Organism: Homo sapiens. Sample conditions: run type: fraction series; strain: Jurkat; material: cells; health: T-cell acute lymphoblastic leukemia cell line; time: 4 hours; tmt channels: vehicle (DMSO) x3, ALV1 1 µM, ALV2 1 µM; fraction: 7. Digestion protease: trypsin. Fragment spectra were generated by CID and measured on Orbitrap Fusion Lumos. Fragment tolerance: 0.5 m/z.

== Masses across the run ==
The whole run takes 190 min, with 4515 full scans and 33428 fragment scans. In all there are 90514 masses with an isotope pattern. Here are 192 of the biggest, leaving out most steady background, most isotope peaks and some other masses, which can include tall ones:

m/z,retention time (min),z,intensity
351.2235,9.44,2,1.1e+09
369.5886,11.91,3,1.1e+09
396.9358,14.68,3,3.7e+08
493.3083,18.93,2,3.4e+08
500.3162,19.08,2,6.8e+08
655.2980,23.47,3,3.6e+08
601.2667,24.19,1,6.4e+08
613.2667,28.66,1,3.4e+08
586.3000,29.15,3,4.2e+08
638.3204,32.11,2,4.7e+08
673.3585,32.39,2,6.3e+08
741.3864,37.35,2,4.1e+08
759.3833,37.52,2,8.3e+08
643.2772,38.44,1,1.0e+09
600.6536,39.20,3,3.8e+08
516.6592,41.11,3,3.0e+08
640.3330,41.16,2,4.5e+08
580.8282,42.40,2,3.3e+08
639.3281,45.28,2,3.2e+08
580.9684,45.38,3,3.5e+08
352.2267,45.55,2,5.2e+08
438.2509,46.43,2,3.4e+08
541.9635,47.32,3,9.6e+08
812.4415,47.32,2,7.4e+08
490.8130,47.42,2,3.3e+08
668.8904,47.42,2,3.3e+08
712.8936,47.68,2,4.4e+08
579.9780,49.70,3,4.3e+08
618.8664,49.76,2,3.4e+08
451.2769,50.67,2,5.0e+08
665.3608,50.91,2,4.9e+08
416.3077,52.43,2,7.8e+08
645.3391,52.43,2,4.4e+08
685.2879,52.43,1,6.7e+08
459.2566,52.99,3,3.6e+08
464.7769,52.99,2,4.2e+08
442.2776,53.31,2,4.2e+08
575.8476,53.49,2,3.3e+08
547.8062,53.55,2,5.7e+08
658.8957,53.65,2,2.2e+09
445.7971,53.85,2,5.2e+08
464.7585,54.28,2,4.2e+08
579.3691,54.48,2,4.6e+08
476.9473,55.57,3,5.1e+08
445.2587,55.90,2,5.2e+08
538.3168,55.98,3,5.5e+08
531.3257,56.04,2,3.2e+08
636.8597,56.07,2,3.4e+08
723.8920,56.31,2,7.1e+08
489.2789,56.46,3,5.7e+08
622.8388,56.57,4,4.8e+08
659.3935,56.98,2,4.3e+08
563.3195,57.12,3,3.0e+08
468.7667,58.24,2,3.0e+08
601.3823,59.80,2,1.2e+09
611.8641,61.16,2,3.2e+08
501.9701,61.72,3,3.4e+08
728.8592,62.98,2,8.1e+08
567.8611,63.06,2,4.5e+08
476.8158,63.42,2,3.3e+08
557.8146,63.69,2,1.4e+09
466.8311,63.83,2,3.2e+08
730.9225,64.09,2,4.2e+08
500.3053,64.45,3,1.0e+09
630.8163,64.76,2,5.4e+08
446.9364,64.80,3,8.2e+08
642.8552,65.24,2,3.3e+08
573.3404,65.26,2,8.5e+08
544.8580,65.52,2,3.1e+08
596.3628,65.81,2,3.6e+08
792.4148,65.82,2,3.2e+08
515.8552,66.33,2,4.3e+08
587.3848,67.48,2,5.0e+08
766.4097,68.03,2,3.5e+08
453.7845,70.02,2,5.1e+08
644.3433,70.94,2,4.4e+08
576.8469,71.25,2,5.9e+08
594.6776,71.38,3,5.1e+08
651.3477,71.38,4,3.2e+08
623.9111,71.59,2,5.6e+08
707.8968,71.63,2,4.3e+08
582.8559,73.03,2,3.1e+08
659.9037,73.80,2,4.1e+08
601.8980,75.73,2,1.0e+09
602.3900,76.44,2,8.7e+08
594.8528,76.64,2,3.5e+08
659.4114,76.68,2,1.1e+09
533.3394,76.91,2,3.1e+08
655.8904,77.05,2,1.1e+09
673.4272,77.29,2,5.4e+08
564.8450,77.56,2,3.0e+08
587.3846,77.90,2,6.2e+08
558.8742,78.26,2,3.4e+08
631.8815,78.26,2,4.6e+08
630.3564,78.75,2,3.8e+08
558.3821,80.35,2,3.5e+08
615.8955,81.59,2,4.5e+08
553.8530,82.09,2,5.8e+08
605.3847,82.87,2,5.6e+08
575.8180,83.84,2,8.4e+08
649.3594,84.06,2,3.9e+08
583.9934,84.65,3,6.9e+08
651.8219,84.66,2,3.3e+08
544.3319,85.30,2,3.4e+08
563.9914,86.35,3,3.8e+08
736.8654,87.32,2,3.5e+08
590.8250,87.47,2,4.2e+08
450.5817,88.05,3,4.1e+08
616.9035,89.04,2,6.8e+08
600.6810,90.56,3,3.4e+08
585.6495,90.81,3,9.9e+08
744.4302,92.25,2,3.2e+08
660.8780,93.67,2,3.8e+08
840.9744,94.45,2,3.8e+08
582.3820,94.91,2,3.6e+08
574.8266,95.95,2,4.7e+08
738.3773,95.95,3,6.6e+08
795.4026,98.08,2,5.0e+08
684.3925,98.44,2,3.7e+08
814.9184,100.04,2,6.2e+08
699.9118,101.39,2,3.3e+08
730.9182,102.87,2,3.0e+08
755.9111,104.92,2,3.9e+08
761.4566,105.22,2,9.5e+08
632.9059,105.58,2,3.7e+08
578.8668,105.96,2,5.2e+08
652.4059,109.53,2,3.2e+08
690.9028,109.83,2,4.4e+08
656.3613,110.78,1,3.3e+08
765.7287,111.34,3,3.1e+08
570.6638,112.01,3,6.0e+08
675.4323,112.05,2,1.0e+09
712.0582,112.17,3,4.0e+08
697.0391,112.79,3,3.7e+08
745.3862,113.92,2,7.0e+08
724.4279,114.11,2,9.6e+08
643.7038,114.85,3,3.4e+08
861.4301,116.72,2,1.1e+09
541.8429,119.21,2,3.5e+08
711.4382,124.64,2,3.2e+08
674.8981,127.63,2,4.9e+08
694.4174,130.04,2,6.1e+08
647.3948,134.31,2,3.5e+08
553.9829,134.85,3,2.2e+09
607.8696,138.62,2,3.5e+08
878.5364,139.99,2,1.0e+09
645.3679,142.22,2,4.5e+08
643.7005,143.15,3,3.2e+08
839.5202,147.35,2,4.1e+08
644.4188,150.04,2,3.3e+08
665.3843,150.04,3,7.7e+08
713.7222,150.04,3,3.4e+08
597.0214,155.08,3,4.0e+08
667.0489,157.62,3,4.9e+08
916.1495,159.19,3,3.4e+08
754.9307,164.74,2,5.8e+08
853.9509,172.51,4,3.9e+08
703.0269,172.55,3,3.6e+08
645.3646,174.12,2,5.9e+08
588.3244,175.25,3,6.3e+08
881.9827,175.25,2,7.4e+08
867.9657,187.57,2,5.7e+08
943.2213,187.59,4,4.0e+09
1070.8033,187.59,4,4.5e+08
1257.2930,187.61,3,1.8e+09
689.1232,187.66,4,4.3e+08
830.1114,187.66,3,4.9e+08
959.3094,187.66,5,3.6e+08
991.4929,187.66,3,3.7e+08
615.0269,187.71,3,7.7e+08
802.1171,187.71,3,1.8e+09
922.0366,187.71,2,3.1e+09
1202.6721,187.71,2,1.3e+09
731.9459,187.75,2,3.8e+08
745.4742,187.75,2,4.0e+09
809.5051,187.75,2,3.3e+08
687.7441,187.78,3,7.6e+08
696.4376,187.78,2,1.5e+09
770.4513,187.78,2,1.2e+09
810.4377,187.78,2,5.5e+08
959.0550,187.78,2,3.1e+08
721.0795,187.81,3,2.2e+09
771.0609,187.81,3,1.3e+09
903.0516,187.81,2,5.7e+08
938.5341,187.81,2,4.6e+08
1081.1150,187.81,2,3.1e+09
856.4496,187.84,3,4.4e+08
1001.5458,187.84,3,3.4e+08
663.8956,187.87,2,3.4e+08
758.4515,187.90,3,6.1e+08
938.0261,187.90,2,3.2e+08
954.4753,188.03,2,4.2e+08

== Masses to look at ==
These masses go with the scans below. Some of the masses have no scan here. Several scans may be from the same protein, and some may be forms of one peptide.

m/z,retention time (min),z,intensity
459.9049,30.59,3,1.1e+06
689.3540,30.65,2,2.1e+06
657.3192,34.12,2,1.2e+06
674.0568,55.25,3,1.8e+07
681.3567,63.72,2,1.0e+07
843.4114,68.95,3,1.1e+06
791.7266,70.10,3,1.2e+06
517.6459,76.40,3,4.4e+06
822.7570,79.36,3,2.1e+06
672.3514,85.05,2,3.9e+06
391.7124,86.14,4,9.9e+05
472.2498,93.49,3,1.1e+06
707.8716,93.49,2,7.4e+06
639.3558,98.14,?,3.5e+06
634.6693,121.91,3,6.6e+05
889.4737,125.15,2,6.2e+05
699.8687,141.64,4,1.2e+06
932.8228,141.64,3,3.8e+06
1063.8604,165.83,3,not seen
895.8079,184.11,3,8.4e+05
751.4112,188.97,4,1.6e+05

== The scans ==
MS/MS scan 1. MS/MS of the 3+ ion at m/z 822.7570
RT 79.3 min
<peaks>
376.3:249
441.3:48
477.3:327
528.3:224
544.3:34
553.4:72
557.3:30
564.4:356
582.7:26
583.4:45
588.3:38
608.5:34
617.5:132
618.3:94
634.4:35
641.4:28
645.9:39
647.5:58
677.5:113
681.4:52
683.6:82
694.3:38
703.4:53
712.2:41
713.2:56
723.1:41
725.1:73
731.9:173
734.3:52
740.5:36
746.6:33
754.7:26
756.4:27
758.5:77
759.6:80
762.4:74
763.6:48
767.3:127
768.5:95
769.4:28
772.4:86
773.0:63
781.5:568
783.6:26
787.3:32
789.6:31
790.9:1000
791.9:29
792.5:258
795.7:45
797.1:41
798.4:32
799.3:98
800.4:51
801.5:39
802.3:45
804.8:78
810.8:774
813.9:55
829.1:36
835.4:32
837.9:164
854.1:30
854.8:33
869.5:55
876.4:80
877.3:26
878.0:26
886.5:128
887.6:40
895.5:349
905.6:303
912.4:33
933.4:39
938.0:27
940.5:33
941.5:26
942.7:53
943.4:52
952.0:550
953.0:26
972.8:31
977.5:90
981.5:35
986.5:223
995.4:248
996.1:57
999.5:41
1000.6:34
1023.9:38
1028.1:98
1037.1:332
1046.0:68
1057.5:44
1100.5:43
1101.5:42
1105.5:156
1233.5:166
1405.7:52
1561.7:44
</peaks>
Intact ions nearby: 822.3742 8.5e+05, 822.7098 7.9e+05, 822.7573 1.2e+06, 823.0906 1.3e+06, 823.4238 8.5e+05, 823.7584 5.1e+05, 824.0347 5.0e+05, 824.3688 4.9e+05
ID: (+229.16)-M(+15.99)QEQNTQQGDGVLDLSTK(+229.16)
Est. probability: 99%
Fragment annotation: 781.5 is b(12)++ | 952.0 is b(15)++ | 564.4 is y(3) | 895.5 is b(14)++ | 477.3 is y(2) | 905.6 is y(6) | 792.5 is y(5) | 376.3 is y(1) | 995.4 is b(16)++ | 986.5 is b(16)-H2O++ | 731.9 is b(11)++ | 1233.5 is b(8) | 837.9 is b(13)++ | 1105.5 is b(7) | 617.5 is y(10)++ | 886.5 is b(14)-H2O++ | 677.5 is y(4) | 977.5 is b(6) | 772.4 is b(12)-H2O++ | 876.4 is b(5) | 762.4 is b(4) | 703.4 is b(10)++ | 1405.7 is b(10) | 681.4 is y(11)++ | 1561.7 is b(12) | 645.9 is b(9)++ | 634.4 is b(3) | 877.3 is b(5) 13C

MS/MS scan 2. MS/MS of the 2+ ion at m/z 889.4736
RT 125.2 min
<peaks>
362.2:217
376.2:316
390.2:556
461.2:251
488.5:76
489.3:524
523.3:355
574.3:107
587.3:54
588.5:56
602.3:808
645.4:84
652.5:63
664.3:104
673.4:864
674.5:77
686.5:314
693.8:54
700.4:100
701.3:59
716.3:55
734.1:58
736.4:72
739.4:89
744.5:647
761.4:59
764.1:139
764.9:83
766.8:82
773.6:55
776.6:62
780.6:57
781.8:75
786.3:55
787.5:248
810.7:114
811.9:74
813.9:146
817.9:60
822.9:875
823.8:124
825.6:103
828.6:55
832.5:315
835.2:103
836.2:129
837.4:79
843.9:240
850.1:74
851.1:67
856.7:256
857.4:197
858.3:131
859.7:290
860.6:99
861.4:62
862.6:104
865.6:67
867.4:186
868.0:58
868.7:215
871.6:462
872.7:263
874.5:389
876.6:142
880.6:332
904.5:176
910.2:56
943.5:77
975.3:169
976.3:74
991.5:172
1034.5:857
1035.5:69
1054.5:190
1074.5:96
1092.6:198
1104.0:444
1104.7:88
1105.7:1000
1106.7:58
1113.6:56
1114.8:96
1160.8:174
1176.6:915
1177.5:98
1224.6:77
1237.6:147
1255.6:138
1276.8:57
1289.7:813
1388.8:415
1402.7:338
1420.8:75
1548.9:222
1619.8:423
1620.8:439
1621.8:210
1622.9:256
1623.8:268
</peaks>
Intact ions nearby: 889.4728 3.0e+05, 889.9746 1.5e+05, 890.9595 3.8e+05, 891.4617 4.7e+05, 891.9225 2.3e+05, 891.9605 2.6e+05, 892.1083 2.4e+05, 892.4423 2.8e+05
ID: (+229.16)-C(+57.02)VLAAC(+57.02)STYFK(+229.16)
Est. probability: 99%
Fragment annotation: 1105.7 is y(7) | 1176.6 is y(8) | 673.4 is b(4) | 1034.5 is y(6) | 1289.7 is y(9) | 602.3 is b(3) | 744.5 is b(5) | 390.2 is b(1) | 489.3 is b(2) | 1388.8 is y(10) | 874.5 is y(5) | 523.3 is y(2) | 1402.7 is b(10) | 880.6 is precursor-H2O++ | 376.2 is y(1) | 686.5 is y(3) | 461.2 is a(2) | 787.5 is y(4) | 362.2 is a(1) | 1092.6 is b(8) | 904.5 is b(6) | 991.5 is b(7) | 1237.6 is b(9)-H2O | 1255.6 is b(9) | 574.3 is a(3) | 1177.5 is y(8) 13C | 1074.5 is b(8)-H2O | 645.4 is a(4) or y(9)++ | 674.5 is b(4) 13C | 1035.5 is y(6) 13C | 1106.7 is y(7) 13C

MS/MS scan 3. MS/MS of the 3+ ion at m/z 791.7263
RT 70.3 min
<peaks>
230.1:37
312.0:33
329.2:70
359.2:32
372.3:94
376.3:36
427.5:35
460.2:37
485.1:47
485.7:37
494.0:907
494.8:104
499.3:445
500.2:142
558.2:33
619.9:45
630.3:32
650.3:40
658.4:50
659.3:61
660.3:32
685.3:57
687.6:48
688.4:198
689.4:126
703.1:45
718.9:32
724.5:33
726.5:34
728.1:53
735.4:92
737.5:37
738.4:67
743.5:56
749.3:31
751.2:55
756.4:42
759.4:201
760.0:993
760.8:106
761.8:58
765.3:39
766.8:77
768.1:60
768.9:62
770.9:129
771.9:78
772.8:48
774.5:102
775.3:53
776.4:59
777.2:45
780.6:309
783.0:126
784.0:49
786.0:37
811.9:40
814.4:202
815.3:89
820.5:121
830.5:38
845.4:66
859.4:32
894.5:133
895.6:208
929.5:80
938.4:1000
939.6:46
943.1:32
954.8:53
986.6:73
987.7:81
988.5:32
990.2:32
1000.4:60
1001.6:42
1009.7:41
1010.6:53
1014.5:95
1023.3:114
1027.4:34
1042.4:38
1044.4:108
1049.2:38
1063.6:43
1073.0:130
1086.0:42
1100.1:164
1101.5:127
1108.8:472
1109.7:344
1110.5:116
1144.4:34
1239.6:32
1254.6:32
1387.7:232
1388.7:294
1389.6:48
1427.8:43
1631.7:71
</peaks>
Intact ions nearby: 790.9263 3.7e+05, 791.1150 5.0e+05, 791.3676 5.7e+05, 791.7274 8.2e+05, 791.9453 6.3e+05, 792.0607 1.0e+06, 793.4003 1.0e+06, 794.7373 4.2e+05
ID: (+229.16)-GPDWEWGSQDGGEGK(+229.16)PGR
Est. probability: 99%
Fragment annotation: 938.4 is y(15)++ | 494.0 is y(8)++ | 499.3 is b(3) | 780.6 is y(13)++ | 1387.7 is b(10) | 814.4 is b(5) | 1100.1 is b(17)++ | 500.2 is b(3) 13C | 1101.5 is y(9) | 1023.3 is b(15)++ | 1044.4 is y(17)++ | 1014.5 is b(15)-NH3++ or b(15)-H2O++ | 372.3 is y(5)++ | 815.3 is b(5) 13C | 929.5 is y(7) | 329.2 is y(3) | 1000.4 is b(6) | 685.3 is b(4) | 743.5 is y(5) | 687.6 is y(12)++ | 1144.4 is b(8)

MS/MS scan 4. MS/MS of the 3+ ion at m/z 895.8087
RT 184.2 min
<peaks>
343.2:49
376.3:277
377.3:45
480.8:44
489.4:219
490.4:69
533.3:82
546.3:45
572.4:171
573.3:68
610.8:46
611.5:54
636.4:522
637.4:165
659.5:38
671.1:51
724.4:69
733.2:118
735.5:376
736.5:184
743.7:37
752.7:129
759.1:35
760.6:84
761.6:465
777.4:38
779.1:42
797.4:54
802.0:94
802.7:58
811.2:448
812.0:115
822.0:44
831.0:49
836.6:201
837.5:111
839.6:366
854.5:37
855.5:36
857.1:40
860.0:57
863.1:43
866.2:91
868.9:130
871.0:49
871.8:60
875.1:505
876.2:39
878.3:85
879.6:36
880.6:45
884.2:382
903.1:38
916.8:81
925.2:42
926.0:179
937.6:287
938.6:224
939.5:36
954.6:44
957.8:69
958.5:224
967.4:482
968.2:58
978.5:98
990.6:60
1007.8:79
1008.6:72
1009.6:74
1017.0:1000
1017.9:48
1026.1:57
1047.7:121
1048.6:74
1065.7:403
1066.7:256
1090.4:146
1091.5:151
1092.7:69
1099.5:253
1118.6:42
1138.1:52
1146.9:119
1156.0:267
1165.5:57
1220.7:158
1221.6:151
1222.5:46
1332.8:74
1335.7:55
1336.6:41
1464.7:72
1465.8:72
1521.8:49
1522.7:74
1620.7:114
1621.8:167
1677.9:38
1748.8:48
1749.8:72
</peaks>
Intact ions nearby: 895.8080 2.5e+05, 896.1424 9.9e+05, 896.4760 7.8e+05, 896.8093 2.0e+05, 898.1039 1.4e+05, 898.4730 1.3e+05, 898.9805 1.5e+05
ID: (+229.16)-LSAASTW(+31.99)LEDEGVGATTVM(+15.99)LK(+229.16)
Est. probability: 90%
Fragment annotation: 1017.0 is b(18)-H2O++ or b(18)-NH3++ | 636.4 is y(3) | 875.1 is b(15)++ | 761.6 is b(12)++ | 811.2 is b(13)++ | 1065.7 is y(8) | 735.5 is y(4) | 839.6 is b(14)++ | 937.6 is y(6) | 376.3 is y(1) | 1156.0 is b(20)++ | 1066.7 is y(8) 13C | 1099.5 is b(19)++ | 489.4 is y(2) | 836.6 is y(5) | 736.5 is y(4) 13C | 572.4 is b(4) | 637.4 is y(3) 13C | 1220.7 is b(9) | 1091.5 is b(8) | 752.7 is b(12)-H2O++ | 1047.7 is y(8)-H2O | 733.2 is b(11)++ or y(12)++ | 1620.7 is b(13) | 837.5 is y(5) 13C | 978.5 is b(7) | 802.0 is b(13)-H2O++ | 866.2 is b(15)-H2O++ | 760.6 is b(6) | 533.3 is y(8)++ | 1332.8 is y(11)-H2O | 1464.7 is b(11) | 490.4 is y(2) 13C | 1092.7 is b(8) 13C | 573.3 is b(4) 13C | 990.6 is y(7)-H2O | 1335.7 is b(10) | 611.5 is y(10)++ | 343.2 is b(1) | 1521.8 is b(12) | 1748.8 is b(15) | 377.3 is y(1) 13C | 1336.6 is b(10) 13C | 1677.9 is b(14) | 854.5 is y(14)++

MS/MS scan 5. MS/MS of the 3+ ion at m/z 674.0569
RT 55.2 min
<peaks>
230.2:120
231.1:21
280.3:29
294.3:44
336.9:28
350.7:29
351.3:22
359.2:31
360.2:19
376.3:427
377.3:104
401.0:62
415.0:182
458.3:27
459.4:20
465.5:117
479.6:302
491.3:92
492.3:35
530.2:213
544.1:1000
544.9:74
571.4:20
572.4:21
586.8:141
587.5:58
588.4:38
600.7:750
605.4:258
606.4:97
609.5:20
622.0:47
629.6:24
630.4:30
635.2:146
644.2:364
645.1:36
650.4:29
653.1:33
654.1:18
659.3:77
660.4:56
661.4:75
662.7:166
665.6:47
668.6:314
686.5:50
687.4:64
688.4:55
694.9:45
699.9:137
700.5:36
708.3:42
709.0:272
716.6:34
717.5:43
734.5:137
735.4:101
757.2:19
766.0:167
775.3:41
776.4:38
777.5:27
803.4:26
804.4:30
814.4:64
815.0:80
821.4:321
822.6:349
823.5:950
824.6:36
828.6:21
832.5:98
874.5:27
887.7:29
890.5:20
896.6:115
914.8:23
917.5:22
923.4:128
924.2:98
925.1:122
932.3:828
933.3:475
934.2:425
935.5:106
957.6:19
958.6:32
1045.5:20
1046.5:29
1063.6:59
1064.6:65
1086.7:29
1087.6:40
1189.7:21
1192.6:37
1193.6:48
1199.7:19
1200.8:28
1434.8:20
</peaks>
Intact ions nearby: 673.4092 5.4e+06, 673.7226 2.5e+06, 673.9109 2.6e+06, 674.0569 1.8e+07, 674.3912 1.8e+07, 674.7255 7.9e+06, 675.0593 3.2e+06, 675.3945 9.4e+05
ID: (+229.16)-K(+229.16)LQEELSENDK(+229.16)
Est. probability: 99%
Fragment annotation: 544.1 is b(5)++ | 600.7 is b(6)++ | 376.3 is y(1) | 644.2 is b(7)++ | 821.4 is y(5) | 479.6 is b(4)++ | 605.4 is y(3) | 415.0 is b(3)++ | 635.2 is b(7)-H2O++ | 734.5 is y(4) | 699.9 is b(8)-H2O++ or b(8)-NH3++ | 377.3 is y(1) 13C | 606.4 is y(3) 13C | 491.3 is y(2) | 1063.6 is y(7) | 587.5 is b(1) | 1192.6 is y(8) | 700.5 is b(2) | 492.3 is y(2) 13C | 359.2 is y(1)-NH3 | 804.4 is y(5)-NH3 | 1086.7 is b(5) | 803.4 is y(5)-H2O | 917.5 is y(6)-NH3 | 828.6 is b(3) | 1199.7 is b(6) | 957.6 is b(4)

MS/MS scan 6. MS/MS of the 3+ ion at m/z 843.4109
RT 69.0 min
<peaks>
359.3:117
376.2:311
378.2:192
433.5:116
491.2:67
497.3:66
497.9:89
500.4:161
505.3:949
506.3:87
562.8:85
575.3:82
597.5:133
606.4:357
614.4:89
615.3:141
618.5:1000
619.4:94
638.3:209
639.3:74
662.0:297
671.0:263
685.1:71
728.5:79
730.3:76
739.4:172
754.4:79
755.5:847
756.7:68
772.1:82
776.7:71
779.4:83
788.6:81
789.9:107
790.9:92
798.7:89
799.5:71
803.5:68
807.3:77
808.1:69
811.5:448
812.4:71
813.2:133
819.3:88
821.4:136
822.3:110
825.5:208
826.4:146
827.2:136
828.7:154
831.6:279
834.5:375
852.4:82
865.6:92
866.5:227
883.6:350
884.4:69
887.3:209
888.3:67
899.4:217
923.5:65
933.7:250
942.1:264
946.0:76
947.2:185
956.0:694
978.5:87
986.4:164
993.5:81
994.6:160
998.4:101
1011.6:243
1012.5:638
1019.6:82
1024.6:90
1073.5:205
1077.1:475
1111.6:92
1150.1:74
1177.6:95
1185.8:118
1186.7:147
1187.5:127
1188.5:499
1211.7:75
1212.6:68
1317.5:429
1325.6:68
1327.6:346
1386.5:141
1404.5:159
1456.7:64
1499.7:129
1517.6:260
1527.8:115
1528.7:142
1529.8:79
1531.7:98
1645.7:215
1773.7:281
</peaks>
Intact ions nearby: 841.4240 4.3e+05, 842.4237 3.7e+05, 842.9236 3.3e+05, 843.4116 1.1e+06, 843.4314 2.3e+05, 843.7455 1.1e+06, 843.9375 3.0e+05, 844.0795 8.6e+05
ID: (+229.16)-C(+57.02)TFTC(+57.02)SSDESLQQHIEK(+229.16)
Est. probability: 99%
Fragment annotation: 618.5 is y(3) | 505.3 is y(2) | 755.5 is y(4) | 956.0 is b(14)++ | 1012.5 is b(15)++ | 1188.5 is b(8) | 1077.1 is b(16)++ | 1317.5 is b(9) | 606.4 is y(8)++ | 883.6 is y(5) | 376.2 is y(1) | 662.0 is y(9)-H2O++ | 1773.7 is b(13) | 671.0 is y(9)++ | 1517.6 is b(11) | 1011.6 is y(6) | 866.5 is y(5)-NH3 | 899.4 is b(5) | 1645.7 is b(12) | 638.3 is b(3) | 1073.5 is b(7) | 378.2 is y(4)++ | 739.4 is b(4) | 986.4 is b(6) | 994.6 is y(6)-NH3 | 1404.5 is b(10) | 1386.5 is b(10)-H2O | 597.5 is y(8)-H2O++ or y(13)+++ | 1499.7 is b(11)-H2O | 359.3 is y(1)-NH3 | 619.4 is y(3) 13C | 865.6 is y(5)-H2O | 506.3 is y(2) 13C | 772.1 is y(11)++ | 1019.6 is y(15)++ | 728.5 is y(10)++ | 946.0 is y(14)++ | 1211.7 is y(8) | 639.3 is b(3) 13C | 884.4 is y(5) 13C | 1212.6 is y(8) 13C | 756.7 is y(4) 13C | 491.2 is b(2)

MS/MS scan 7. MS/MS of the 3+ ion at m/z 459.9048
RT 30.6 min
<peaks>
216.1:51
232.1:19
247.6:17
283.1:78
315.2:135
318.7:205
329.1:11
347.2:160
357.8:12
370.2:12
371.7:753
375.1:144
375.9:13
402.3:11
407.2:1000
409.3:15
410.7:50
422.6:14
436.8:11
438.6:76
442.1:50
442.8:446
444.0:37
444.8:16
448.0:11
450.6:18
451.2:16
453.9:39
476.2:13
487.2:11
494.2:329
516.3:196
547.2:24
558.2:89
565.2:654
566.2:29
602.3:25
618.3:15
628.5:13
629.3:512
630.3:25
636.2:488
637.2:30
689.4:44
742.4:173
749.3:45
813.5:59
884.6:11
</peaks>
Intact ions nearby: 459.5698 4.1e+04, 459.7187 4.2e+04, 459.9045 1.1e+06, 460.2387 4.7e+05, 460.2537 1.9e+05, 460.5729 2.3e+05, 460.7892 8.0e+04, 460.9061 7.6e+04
ID: (+229.16)-DAAAALAAM(+15.99)N(+0.98)GR
Est. probability: 95%
Fragment annotation: 407.2 is b(7)++ | 371.7 is b(6)++ | 565.2 is y(5) | 629.3 is b(5) | 636.2 is y(6) | 442.8 is b(8)++ | 494.2 is y(4) | 318.7 is y(6)++ | 516.3 is b(9)++ | 742.4 is b(6) | 347.2 is y(3) | 375.1 is y(7)++ | 315.2 is b(5)++ | 558.2 is b(4) | 283.1 is y(5)++ | 813.5 is b(7) | 410.7 is y(8)++ | 749.3 is y(7) | 453.9 is precursor-H2O+++ | 637.2 is y(6) 13C | 566.2 is y(5) 13C | 602.3 is b(11)++ | 630.3 is b(5) 13C | 547.2 is y(5)-H2O

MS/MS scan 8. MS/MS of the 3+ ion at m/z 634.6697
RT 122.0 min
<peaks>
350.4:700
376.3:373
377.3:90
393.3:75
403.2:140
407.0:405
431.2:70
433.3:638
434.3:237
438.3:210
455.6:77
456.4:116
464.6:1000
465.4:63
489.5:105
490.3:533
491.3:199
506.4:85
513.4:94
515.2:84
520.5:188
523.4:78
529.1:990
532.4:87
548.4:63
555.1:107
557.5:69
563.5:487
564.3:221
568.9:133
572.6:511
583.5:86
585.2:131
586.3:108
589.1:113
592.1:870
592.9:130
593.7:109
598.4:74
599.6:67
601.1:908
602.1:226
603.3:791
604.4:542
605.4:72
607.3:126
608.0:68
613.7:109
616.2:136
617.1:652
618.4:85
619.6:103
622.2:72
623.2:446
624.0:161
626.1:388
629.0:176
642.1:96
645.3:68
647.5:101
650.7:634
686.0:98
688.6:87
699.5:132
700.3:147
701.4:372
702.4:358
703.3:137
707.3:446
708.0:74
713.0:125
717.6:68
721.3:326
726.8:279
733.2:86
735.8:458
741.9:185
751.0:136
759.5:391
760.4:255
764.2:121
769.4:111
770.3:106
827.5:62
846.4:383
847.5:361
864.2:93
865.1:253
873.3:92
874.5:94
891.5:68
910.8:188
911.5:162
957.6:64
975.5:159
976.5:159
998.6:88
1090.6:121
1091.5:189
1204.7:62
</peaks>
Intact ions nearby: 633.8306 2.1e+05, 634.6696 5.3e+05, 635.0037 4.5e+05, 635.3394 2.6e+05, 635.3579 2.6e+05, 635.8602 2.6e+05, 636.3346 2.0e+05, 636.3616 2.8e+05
ID: (+229.16)-AHFNLDESGVLSLDR
Est. probability: 99%
Fragment annotation: 529.1 is b(7)++ | 601.1 is b(9)++ | 603.3 is y(5) | 350.4 is b(4)++ | 490.3 is y(4) | 572.6 is b(8)++ | 707.3 is b(11)++ | 407.0 is b(5)++ | 759.5 is y(7) | 846.4 is y(8) | 702.4 is y(6) | 438.3 is b(2) | 491.3 is y(4) 13C | 629.0 is precursor-H2O+++ | 975.5 is y(9) | 403.2 is y(3) | 703.3 is y(6) 13C | 699.5 is b(4) | 1090.6 is y(10) | 733.2 is y(13)++ | 557.5 is a(3)

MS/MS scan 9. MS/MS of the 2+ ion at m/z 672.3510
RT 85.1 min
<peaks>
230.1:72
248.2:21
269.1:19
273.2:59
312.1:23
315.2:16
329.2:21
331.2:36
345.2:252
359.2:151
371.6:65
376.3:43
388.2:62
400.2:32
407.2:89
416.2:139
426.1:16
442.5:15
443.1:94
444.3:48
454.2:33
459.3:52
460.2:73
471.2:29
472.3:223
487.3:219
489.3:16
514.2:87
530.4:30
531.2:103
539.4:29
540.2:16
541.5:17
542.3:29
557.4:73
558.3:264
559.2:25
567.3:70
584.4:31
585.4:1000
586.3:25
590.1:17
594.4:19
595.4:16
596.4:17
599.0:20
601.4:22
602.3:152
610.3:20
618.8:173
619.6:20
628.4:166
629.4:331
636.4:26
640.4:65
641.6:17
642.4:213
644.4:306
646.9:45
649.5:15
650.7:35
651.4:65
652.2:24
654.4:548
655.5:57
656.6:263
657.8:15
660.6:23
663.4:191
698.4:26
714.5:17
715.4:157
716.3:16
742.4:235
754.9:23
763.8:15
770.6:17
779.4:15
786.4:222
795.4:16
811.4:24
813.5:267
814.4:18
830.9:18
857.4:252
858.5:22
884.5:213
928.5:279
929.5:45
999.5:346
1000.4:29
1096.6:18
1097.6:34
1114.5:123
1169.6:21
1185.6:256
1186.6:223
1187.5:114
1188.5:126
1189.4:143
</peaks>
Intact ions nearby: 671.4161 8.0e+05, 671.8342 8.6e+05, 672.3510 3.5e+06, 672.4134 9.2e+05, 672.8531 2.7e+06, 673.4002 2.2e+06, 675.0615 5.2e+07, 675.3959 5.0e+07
Against scan 7, this peptide measures about 34.01 Da lighter. Shared peaks include scan 7's b(4), b(5), b(6) and b(7). Moved by the same mass: that scan's y(4) to 460.2, y(5) to 531.2, y(6) to 602.3, y(7) to 715.4.
ID: (+229.16)-DAAAALAAMN(-17.03)GR
Est. probability: 70%
Fragment annotation: 999.5 is y(11) | 629.4 is b(5) | 928.5 is y(10) | 813.5 is b(7) | 558.3 is b(4) | 345.2 is b(1) | 857.4 is y(9) | 742.4 is b(6) | 786.4 is y(8) | 487.3 is b(3) | 884.5 is b(8) | 663.4 is precursor-H2O++ | 715.4 is y(7) | 602.3 is y(6) | 416.2 is b(2) | 531.2 is y(5) | 443.1 is y(4)-NH3 | 514.2 is y(5)-NH3 | 460.2 is y(4) | 388.2 is a(2) | 459.3 is a(3) | 929.5 is y(10) 13C | 530.4 is a(4) | 1000.4 is y(11) 13C | 698.4 is y(7)-NH3 | 559.2 is b(4) 13C | 312.1 is y(3)-NH3 | 858.5 is y(9) 13C | 601.4 is a(5) | 1169.6 is b(11) | 329.2 is y(3) | 814.4 is b(7) 13C | 716.3 is y(7) 13C

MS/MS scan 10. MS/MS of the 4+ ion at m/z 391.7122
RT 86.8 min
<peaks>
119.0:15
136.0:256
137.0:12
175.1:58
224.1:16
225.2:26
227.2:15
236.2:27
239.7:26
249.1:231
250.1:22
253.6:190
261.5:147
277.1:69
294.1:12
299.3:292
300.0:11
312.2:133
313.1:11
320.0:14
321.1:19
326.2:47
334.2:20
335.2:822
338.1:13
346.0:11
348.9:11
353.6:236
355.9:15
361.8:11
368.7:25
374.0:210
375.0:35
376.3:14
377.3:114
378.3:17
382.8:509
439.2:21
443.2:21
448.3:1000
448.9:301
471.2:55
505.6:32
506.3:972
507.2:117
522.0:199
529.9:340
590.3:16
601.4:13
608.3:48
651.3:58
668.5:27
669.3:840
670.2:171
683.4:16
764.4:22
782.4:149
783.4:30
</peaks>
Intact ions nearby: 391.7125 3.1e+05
ID: (+229.16)-FEYLLYGHHR
Est. probability: 99%
Fragment annotation: 448.3 is y(7)++ or b(5)++ | 506.3 is y(4) or b(2) | 669.3 is y(5) or b(3) | 335.2 is y(5)++ | 529.9 is y(8)++ or b(6)++ | 299.3 is y(7)+++ | 136.0 is immonium Y | 353.6 is y(8)+++ | 253.6 is y(4)++ or b(2)++ | 782.4 is y(6) or b(4) | 261.5 is y(6)+++ | 312.2 is y(2) | 377.3 is b(1) | 175.1 is y(1) | 651.3 is b(3)-H2O | 225.2 is y(3)++ | 764.4 is b(4)-H2O | 378.3 is b(1) 13C

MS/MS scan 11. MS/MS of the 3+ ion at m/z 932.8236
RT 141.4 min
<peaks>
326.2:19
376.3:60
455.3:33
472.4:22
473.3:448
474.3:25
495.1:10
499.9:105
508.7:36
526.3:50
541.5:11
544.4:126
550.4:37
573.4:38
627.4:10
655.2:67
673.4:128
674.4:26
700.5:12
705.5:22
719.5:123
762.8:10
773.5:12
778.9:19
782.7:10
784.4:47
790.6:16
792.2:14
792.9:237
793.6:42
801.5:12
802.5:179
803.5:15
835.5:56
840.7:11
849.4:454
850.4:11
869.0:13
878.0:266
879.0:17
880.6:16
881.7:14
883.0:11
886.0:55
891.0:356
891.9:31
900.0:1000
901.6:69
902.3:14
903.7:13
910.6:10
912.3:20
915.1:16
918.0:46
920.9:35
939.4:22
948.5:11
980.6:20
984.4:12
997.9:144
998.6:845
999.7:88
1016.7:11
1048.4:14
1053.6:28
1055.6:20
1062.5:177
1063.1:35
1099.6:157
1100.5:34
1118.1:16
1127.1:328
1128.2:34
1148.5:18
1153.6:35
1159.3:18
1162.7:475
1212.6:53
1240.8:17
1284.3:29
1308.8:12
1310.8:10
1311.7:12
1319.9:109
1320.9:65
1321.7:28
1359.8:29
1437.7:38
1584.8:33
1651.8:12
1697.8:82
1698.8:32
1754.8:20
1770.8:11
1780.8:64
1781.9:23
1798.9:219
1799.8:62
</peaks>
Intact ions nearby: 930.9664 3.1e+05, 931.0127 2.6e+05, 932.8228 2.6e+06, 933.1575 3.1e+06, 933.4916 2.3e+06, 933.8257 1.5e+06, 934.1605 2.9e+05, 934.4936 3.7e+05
ID: (+229.16)-SYGPRPEEYEFLTPVEEAPK(+229.16)
Est. probability: 99%
Fragment annotation: 900.0 is b(13)++ | 998.6 is y(7) | 1162.7 is b(18)++ | 849.4 is b(12)++ | 473.3 is y(2) | 891.0 is y(13)++ | 1127.1 is b(17)++ | 792.9 is b(11)++ | 1798.9 is b(13) | 802.5 is y(5) | 1062.5 is b(16)++ | 1099.6 is y(8) | 997.9 is b(15)++ | 673.4 is y(4) | 544.4 is y(3) | 719.5 is b(10)++ | 499.9 is y(7)++ or b(7)-H2O++ | 999.7 is y(7) 13C | 1697.8 is b(12) | 901.6 is y(6) | 1799.8 is b(13) 13C | 376.3 is y(1) | 1212.6 is y(9) | 526.3 is y(3)-H2O | 573.4 is b(8)++ | 1437.7 is b(10) | 550.4 is y(8)++ | 508.7 is b(7)++ | 1153.6 is b(18)-H2O++ | 1100.5 is y(8) 13C | 455.3 is y(2)-H2O | 1584.8 is b(11) | 1698.8 is b(12) 13C | 1359.8 is y(10) | 1053.6 is b(16)-H2O++ | 674.4 is y(4) 13C | 474.3 is y(2) 13C | 980.6 is y(7)-H2O | 803.5 is y(5) 13C

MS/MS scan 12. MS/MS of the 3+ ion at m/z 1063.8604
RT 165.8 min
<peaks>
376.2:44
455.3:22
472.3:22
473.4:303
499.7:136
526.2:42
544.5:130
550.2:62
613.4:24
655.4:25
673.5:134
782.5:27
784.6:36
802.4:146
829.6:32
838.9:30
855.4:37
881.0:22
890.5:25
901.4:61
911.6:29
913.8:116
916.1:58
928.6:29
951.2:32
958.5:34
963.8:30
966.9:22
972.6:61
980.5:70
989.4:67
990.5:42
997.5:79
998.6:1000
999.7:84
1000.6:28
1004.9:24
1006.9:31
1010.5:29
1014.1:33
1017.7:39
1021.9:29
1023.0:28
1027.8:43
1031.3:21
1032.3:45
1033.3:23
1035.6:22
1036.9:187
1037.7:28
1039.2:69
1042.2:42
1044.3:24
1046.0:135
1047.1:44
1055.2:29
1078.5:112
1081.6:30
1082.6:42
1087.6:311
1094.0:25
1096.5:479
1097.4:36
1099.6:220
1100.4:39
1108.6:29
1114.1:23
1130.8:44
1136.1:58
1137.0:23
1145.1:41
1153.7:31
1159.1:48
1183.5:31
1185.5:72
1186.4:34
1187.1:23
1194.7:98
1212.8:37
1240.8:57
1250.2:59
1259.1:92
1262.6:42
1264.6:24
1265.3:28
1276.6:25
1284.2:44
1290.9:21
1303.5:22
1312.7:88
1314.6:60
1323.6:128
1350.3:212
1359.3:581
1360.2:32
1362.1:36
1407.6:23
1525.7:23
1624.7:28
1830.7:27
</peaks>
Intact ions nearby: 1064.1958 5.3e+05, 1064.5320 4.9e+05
Relative to scan 11, the neutral mass is about 393.11 Da heavier. The peaks in common include scan 11's y(1), y(2), y(3), y(4), y(5), y(7), y(8) and y(9). Shifted by that mass, divided by the ion's charge: that scan's b(10)++ to 916.1 (b(16)++ here), b(12)++ to 1046.0 (b(18)++ here), b(13)++ to 1096.5 (b(19)++ here), b(16)++ to 1259.1 (b(22)++ here), b(17)++ to 1323.6 (b(23)++ here).
ID: ATFM(+15.99)VGSYGPRPEEYEFLTPVEEAPK(+229.16)
Est. probability: 99%
Fragment annotation: 998.6 is y(7) | 1359.3 is b(24)++ | 1096.5 is b(19)++ | 1087.6 is b(19)-H2O++ | 473.4 is y(2) | 1099.6 is y(8) | 1350.3 is b(24)-H2O++ | 1036.9 is b(18)-H2O++ | 802.4 is y(5) | 499.7 is y(7)++ | 1046.0 is b(18)++ | 673.5 is y(4) | 544.5 is y(3) | 1323.6 is b(23)++ | 1194.7 is b(21)++ or y(9)-H2O | 1259.1 is b(22)++ | 1312.7 is y(21)++ | 999.7 is y(7) 13C | 916.1 is b(16)++ | 1240.8 is y(19)++ | 1159.1 is y(18)++ | 376.2 is y(1) | 1284.2 is y(20)++ | 1262.6 is b(12)-H2O | 1145.1 is b(20)++ | 855.4 is b(8)-H2O | 1212.8 is y(9) | 1183.5 is b(11) | 1081.6 is y(8)-H2O | 655.4 is y(4)-H2O

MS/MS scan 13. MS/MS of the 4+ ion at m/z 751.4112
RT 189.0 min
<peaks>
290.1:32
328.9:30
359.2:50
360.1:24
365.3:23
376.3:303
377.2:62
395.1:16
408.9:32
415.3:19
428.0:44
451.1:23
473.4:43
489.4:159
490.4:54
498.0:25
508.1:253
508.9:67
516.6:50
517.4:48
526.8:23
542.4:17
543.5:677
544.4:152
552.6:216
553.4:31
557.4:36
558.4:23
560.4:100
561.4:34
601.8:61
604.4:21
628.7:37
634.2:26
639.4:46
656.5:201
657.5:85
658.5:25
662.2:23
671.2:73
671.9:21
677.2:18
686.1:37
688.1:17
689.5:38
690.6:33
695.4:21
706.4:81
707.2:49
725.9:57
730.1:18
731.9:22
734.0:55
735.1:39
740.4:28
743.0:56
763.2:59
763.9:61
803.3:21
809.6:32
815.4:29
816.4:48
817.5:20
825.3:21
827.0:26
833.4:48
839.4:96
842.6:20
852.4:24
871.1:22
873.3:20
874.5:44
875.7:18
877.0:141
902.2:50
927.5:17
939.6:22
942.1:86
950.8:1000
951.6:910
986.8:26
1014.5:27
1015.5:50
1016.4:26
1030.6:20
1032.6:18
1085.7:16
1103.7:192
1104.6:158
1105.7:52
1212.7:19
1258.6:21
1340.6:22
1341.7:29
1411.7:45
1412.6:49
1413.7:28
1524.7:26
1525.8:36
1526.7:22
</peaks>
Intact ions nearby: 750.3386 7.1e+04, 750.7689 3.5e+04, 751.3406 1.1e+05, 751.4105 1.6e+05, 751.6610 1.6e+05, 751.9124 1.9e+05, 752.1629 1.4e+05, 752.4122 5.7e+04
ID: (+229.16)-LTLVC(+57.02)ESAPGPITMDLTGDLEALK(+229.16)
Est. probability: 99%
Fragment annotation: 950.8 is y(16)++ | 543.5 is b(8)-H2O++ or y(3)-NH3 | 376.3 is y(1) | 552.6 is b(8)++ | 656.5 is b(4) | 1103.7 is b(8) | 489.4 is y(2) | 1104.6 is b(8) 13C | 560.4 is y(3) | 657.5 is b(4) 13C | 377.2 is y(1) 13C | 490.4 is y(2) 13C | 902.2 is y(15)++ | 689.5 is y(4) | 557.4 is b(3) | 561.4 is y(3) 13C | 1014.5 is b(7)-H2O | 1032.6 is b(7)

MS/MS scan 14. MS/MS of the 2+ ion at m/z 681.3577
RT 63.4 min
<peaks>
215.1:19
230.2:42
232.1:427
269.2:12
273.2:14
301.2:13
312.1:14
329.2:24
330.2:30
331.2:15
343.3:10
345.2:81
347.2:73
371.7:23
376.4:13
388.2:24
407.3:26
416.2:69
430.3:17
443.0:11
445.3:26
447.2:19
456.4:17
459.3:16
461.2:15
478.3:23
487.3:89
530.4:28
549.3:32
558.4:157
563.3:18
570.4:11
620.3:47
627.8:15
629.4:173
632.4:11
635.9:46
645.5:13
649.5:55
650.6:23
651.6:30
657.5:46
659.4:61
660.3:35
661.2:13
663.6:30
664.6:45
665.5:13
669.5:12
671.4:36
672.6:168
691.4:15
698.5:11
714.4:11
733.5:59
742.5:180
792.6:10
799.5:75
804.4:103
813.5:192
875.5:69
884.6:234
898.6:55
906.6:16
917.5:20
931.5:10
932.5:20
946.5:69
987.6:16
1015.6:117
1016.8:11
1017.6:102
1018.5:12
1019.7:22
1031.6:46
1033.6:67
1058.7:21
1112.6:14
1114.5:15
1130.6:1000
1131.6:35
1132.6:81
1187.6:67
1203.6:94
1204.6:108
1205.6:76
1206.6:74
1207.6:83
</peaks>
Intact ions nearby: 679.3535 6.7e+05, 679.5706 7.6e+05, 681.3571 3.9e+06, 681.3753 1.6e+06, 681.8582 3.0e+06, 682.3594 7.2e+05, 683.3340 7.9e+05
Relative to scan 7, this peptide measures about 15.99 Da lighter. Recurring here: scan 7's b(4), b(5), b(6), b(7) and y(3). Shifted by that mass: that scan's y(4) to 478.3, y(5) to 549.3, y(6) to 620.3, y(7) to 733.5.
ID: (+229.16)-DAAAALAAMN(+0.98)GR
Est. probability: 99%
Fragment annotation: 1130.6 is b(10) | 232.1 is y(2) | 884.6 is b(8) | 813.5 is b(7) | 742.5 is b(6) | 629.4 is b(5) | 672.6 is precursor-H2O++ | 558.4 is b(4) | 1015.6 is b(9) | 804.4 is y(8) | 1017.6 is y(11) | 487.3 is b(3) | 345.2 is b(1) | 347.2 is y(3) | 946.5 is y(10) | 875.5 is y(9) | 416.2 is b(2) | 1187.6 is b(11) | 733.5 is y(7) | 620.3 is y(6) | 1131.6 is b(10) 13C | 549.3 is y(5) | 330.2 is y(3)-NH3 | 530.4 is a(4) | 329.2 is y(3)-H2O | 388.2 is a(2) | 478.3 is y(4) | 1018.5 is y(11) 13C

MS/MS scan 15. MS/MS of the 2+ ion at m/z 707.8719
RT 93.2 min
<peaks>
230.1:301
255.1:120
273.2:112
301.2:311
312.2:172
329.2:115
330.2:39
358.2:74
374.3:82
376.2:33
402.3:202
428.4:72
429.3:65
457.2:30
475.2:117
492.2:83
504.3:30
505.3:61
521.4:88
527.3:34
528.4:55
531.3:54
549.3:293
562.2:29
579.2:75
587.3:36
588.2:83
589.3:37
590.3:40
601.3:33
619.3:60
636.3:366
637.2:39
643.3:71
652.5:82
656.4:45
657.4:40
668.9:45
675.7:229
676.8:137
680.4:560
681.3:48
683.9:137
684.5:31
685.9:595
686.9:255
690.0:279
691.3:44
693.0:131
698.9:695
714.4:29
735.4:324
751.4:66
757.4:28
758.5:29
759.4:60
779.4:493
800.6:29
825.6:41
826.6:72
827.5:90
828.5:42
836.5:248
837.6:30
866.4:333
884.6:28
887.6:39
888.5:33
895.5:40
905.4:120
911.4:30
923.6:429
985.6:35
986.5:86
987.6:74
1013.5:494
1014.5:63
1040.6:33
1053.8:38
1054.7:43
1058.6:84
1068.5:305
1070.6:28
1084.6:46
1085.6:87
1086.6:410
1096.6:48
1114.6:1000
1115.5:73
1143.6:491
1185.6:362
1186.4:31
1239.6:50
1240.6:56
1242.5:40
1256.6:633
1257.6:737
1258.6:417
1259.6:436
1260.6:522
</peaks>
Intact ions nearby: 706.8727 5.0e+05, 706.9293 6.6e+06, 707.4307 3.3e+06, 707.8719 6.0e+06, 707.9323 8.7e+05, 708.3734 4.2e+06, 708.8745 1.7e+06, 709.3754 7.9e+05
ID: (+229.16)-ATFMVGSYGPR
Est. probability: 99%
Fragment annotation: 1114.6 is y(10) | 698.9 is precursor-H2O++ | 680.4 is b(4) | 1013.5 is y(9) | 779.4 is b(5) | 1143.6 is b(9) | 923.6 is b(7) | 1086.6 is b(8) | 636.3 is y(6) | 866.4 is y(8) | 735.4 is y(7) | 301.2 is b(1) | 1068.5 is b(8)-H2O | 549.3 is b(3) | 836.5 is b(6) | 402.3 is b(2) | 312.2 is y(3)-NH3 | 255.1 is y(2)-NH3 | 905.4 is b(7)-H2O | 475.2 is y(4)-NH3 | 329.2 is y(3) | 273.2 is a(1) | 521.4 is a(3) | 1058.6 is a(8) | 492.2 is y(4) | 652.5 is a(4) | 374.3 is a(2) | 579.2 is y(5) | 1115.5 is y(10) 13C | 751.4 is a(5) | 1014.5 is y(9) 13C | 619.3 is y(6)-NH3 | 1240.6 is b(10) | 531.3 is b(3)-H2O | 1096.6 is y(10)-H2O | 681.3 is b(4) 13C | 895.5 is a(7) | 637.2 is y(6) 13C | 837.6 is b(6) 13C | 562.2 is y(5)-NH3

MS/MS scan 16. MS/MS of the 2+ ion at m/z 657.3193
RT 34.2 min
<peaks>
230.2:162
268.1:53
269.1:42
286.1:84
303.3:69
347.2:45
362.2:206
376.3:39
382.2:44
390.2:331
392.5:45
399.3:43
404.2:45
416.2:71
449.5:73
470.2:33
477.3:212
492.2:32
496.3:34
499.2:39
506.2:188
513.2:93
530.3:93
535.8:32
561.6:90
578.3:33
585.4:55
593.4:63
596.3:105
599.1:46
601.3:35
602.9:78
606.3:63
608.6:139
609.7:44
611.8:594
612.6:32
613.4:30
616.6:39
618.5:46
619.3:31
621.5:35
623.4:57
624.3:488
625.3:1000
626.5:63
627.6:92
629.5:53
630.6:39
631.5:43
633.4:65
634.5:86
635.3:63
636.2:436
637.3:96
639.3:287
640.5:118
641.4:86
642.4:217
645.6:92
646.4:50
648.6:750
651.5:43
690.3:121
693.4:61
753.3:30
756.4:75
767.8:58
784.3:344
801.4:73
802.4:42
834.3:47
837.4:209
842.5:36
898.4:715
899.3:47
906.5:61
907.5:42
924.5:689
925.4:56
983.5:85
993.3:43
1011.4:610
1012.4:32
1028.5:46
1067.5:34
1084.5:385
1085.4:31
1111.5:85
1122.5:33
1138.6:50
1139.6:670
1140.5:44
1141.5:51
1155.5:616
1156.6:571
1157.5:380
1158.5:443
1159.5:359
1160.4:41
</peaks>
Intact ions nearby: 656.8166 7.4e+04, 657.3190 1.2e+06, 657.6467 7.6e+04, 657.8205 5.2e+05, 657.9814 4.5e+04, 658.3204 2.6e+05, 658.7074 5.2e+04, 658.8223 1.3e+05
ID: (+229.16)-C(+57.02)SFC(+57.02)NLQR
Est. probability: 99%
Fragment annotation: 648.6 is precursor-H2O++ | 898.4 is b(5) | 924.5 is y(7) | 1139.6 is b(7) | 1011.4 is b(6) | 624.3 is b(3) | 784.3 is b(4) | 390.2 is b(1) | 477.3 is b(2) | 837.4 is y(6) | 362.2 is a(1) | 690.3 is y(5) | 596.3 is a(3) | 530.3 is y(4) | 513.2 is y(4)-NH3 | 983.5 is a(6) | 286.1 is y(2)-NH3 | 416.2 is y(3) | 303.3 is y(2) | 606.3 is b(3)-H2O | 906.5 is y(7)-H2O | 925.4 is y(7) 13C | 899.3 is b(5) 13C | 1140.5 is b(7) 13C | 399.3 is y(3)-NH3 | 1122.5 is b(7)-NH3 | 1012.4 is b(6) 13C

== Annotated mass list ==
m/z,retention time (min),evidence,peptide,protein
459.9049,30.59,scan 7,(+229.16)-DAAAALAAM(+15.99)N(+0.98)GR,TIAL1
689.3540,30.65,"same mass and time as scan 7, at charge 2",(+229.16)-DAAAALAAM(+15.99)N(+0.98)GR,TIAL1
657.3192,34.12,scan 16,(+229.16)-C(+57.02)SFC(+57.02)NLQR,LCORL
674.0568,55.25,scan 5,(+229.16)-K(+229.16)LQEELSENDK(+229.16),SMC2
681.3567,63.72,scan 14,(+229.16)-DAAAALAAMN(+0.98)GR,TIAL1
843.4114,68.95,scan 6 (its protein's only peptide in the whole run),(+229.16)-C(+57.02)TFTC(+57.02)SSDESLQQHIEK(+229.16),ZNF462 (rests on one peptide)
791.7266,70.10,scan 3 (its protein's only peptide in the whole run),(+229.16)-GPDWEWGSQDGGEGK(+229.16)PGR,MIB2 (rests on one peptide)
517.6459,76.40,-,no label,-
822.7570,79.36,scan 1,(+229.16)-M(+15.99)QEQNTQQGDGVLDLSTK(+229.16),LCORL
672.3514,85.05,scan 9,(+229.16)-DAAAALAAMN(-17.03)GR (uncertain),"TIAL1, if the peptide is right"
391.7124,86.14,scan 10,(+229.16)-FEYLLYGHHR,ZBTB14
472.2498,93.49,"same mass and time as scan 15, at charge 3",(+229.16)-ATFMVGSYGPR,ARHGDIB
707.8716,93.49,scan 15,(+229.16)-ATFMVGSYGPR,ARHGDIB
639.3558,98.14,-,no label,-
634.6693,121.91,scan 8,(+229.16)-AHFNLDESGVLSLDR,HYOU1
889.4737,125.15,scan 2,(+229.16)-C(+57.02)VLAAC(+57.02)STYFK(+229.16),ZBTB14
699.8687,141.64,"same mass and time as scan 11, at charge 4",(+229.16)-SYGPRPEEYEFLTPVEEAPK(+229.16),ARHGDIB
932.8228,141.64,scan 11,(+229.16)-SYGPRPEEYEFLTPVEEAPK(+229.16),ARHGDIB
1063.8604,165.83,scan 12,ATFM(+15.99)VGSYGPRPEEYEFLTPVEEAPK(+229.16),ARHGDIB
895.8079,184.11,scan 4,(+229.16)-LSAASTW(+31.99)LEDEGVGATTVM(+15.99)LK(+229.16),HYOU1
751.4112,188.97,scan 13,(+229.16)-LTLVC(+57.02)ESAPGPITMDLTGDLEALK(+229.16),ARHGDIB

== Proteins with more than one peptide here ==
- Scans 1 and 16: 2 peptides of Ligand-dependent nuclear receptor corepressor-like protein (LCORL, Q8N3X6). These scans cover residues 89-96 and 220-237 of its 602 residues.
- Scans 2 and 10: 2 peptides of Zinc finger and BTB domain-containing protein 14 (ZBTB14, O43829). These scans cover residues 52-62 and 265-274 of its 449 residues.
- Scans 4 and 8: 2 peptides of Hypoxia up-regulated protein 1 (HYOU1, Q9Y4L1). These scans cover residues 541-555 and 775-795 of its 999 residues.
- Scans 11, 12, 13 and 15: 4 peptides of Rho GDP-dissociation inhibitor 2 (ARHGDIB, P52566). These scans cover residues 72-95 and 139-164 of its 201 residues.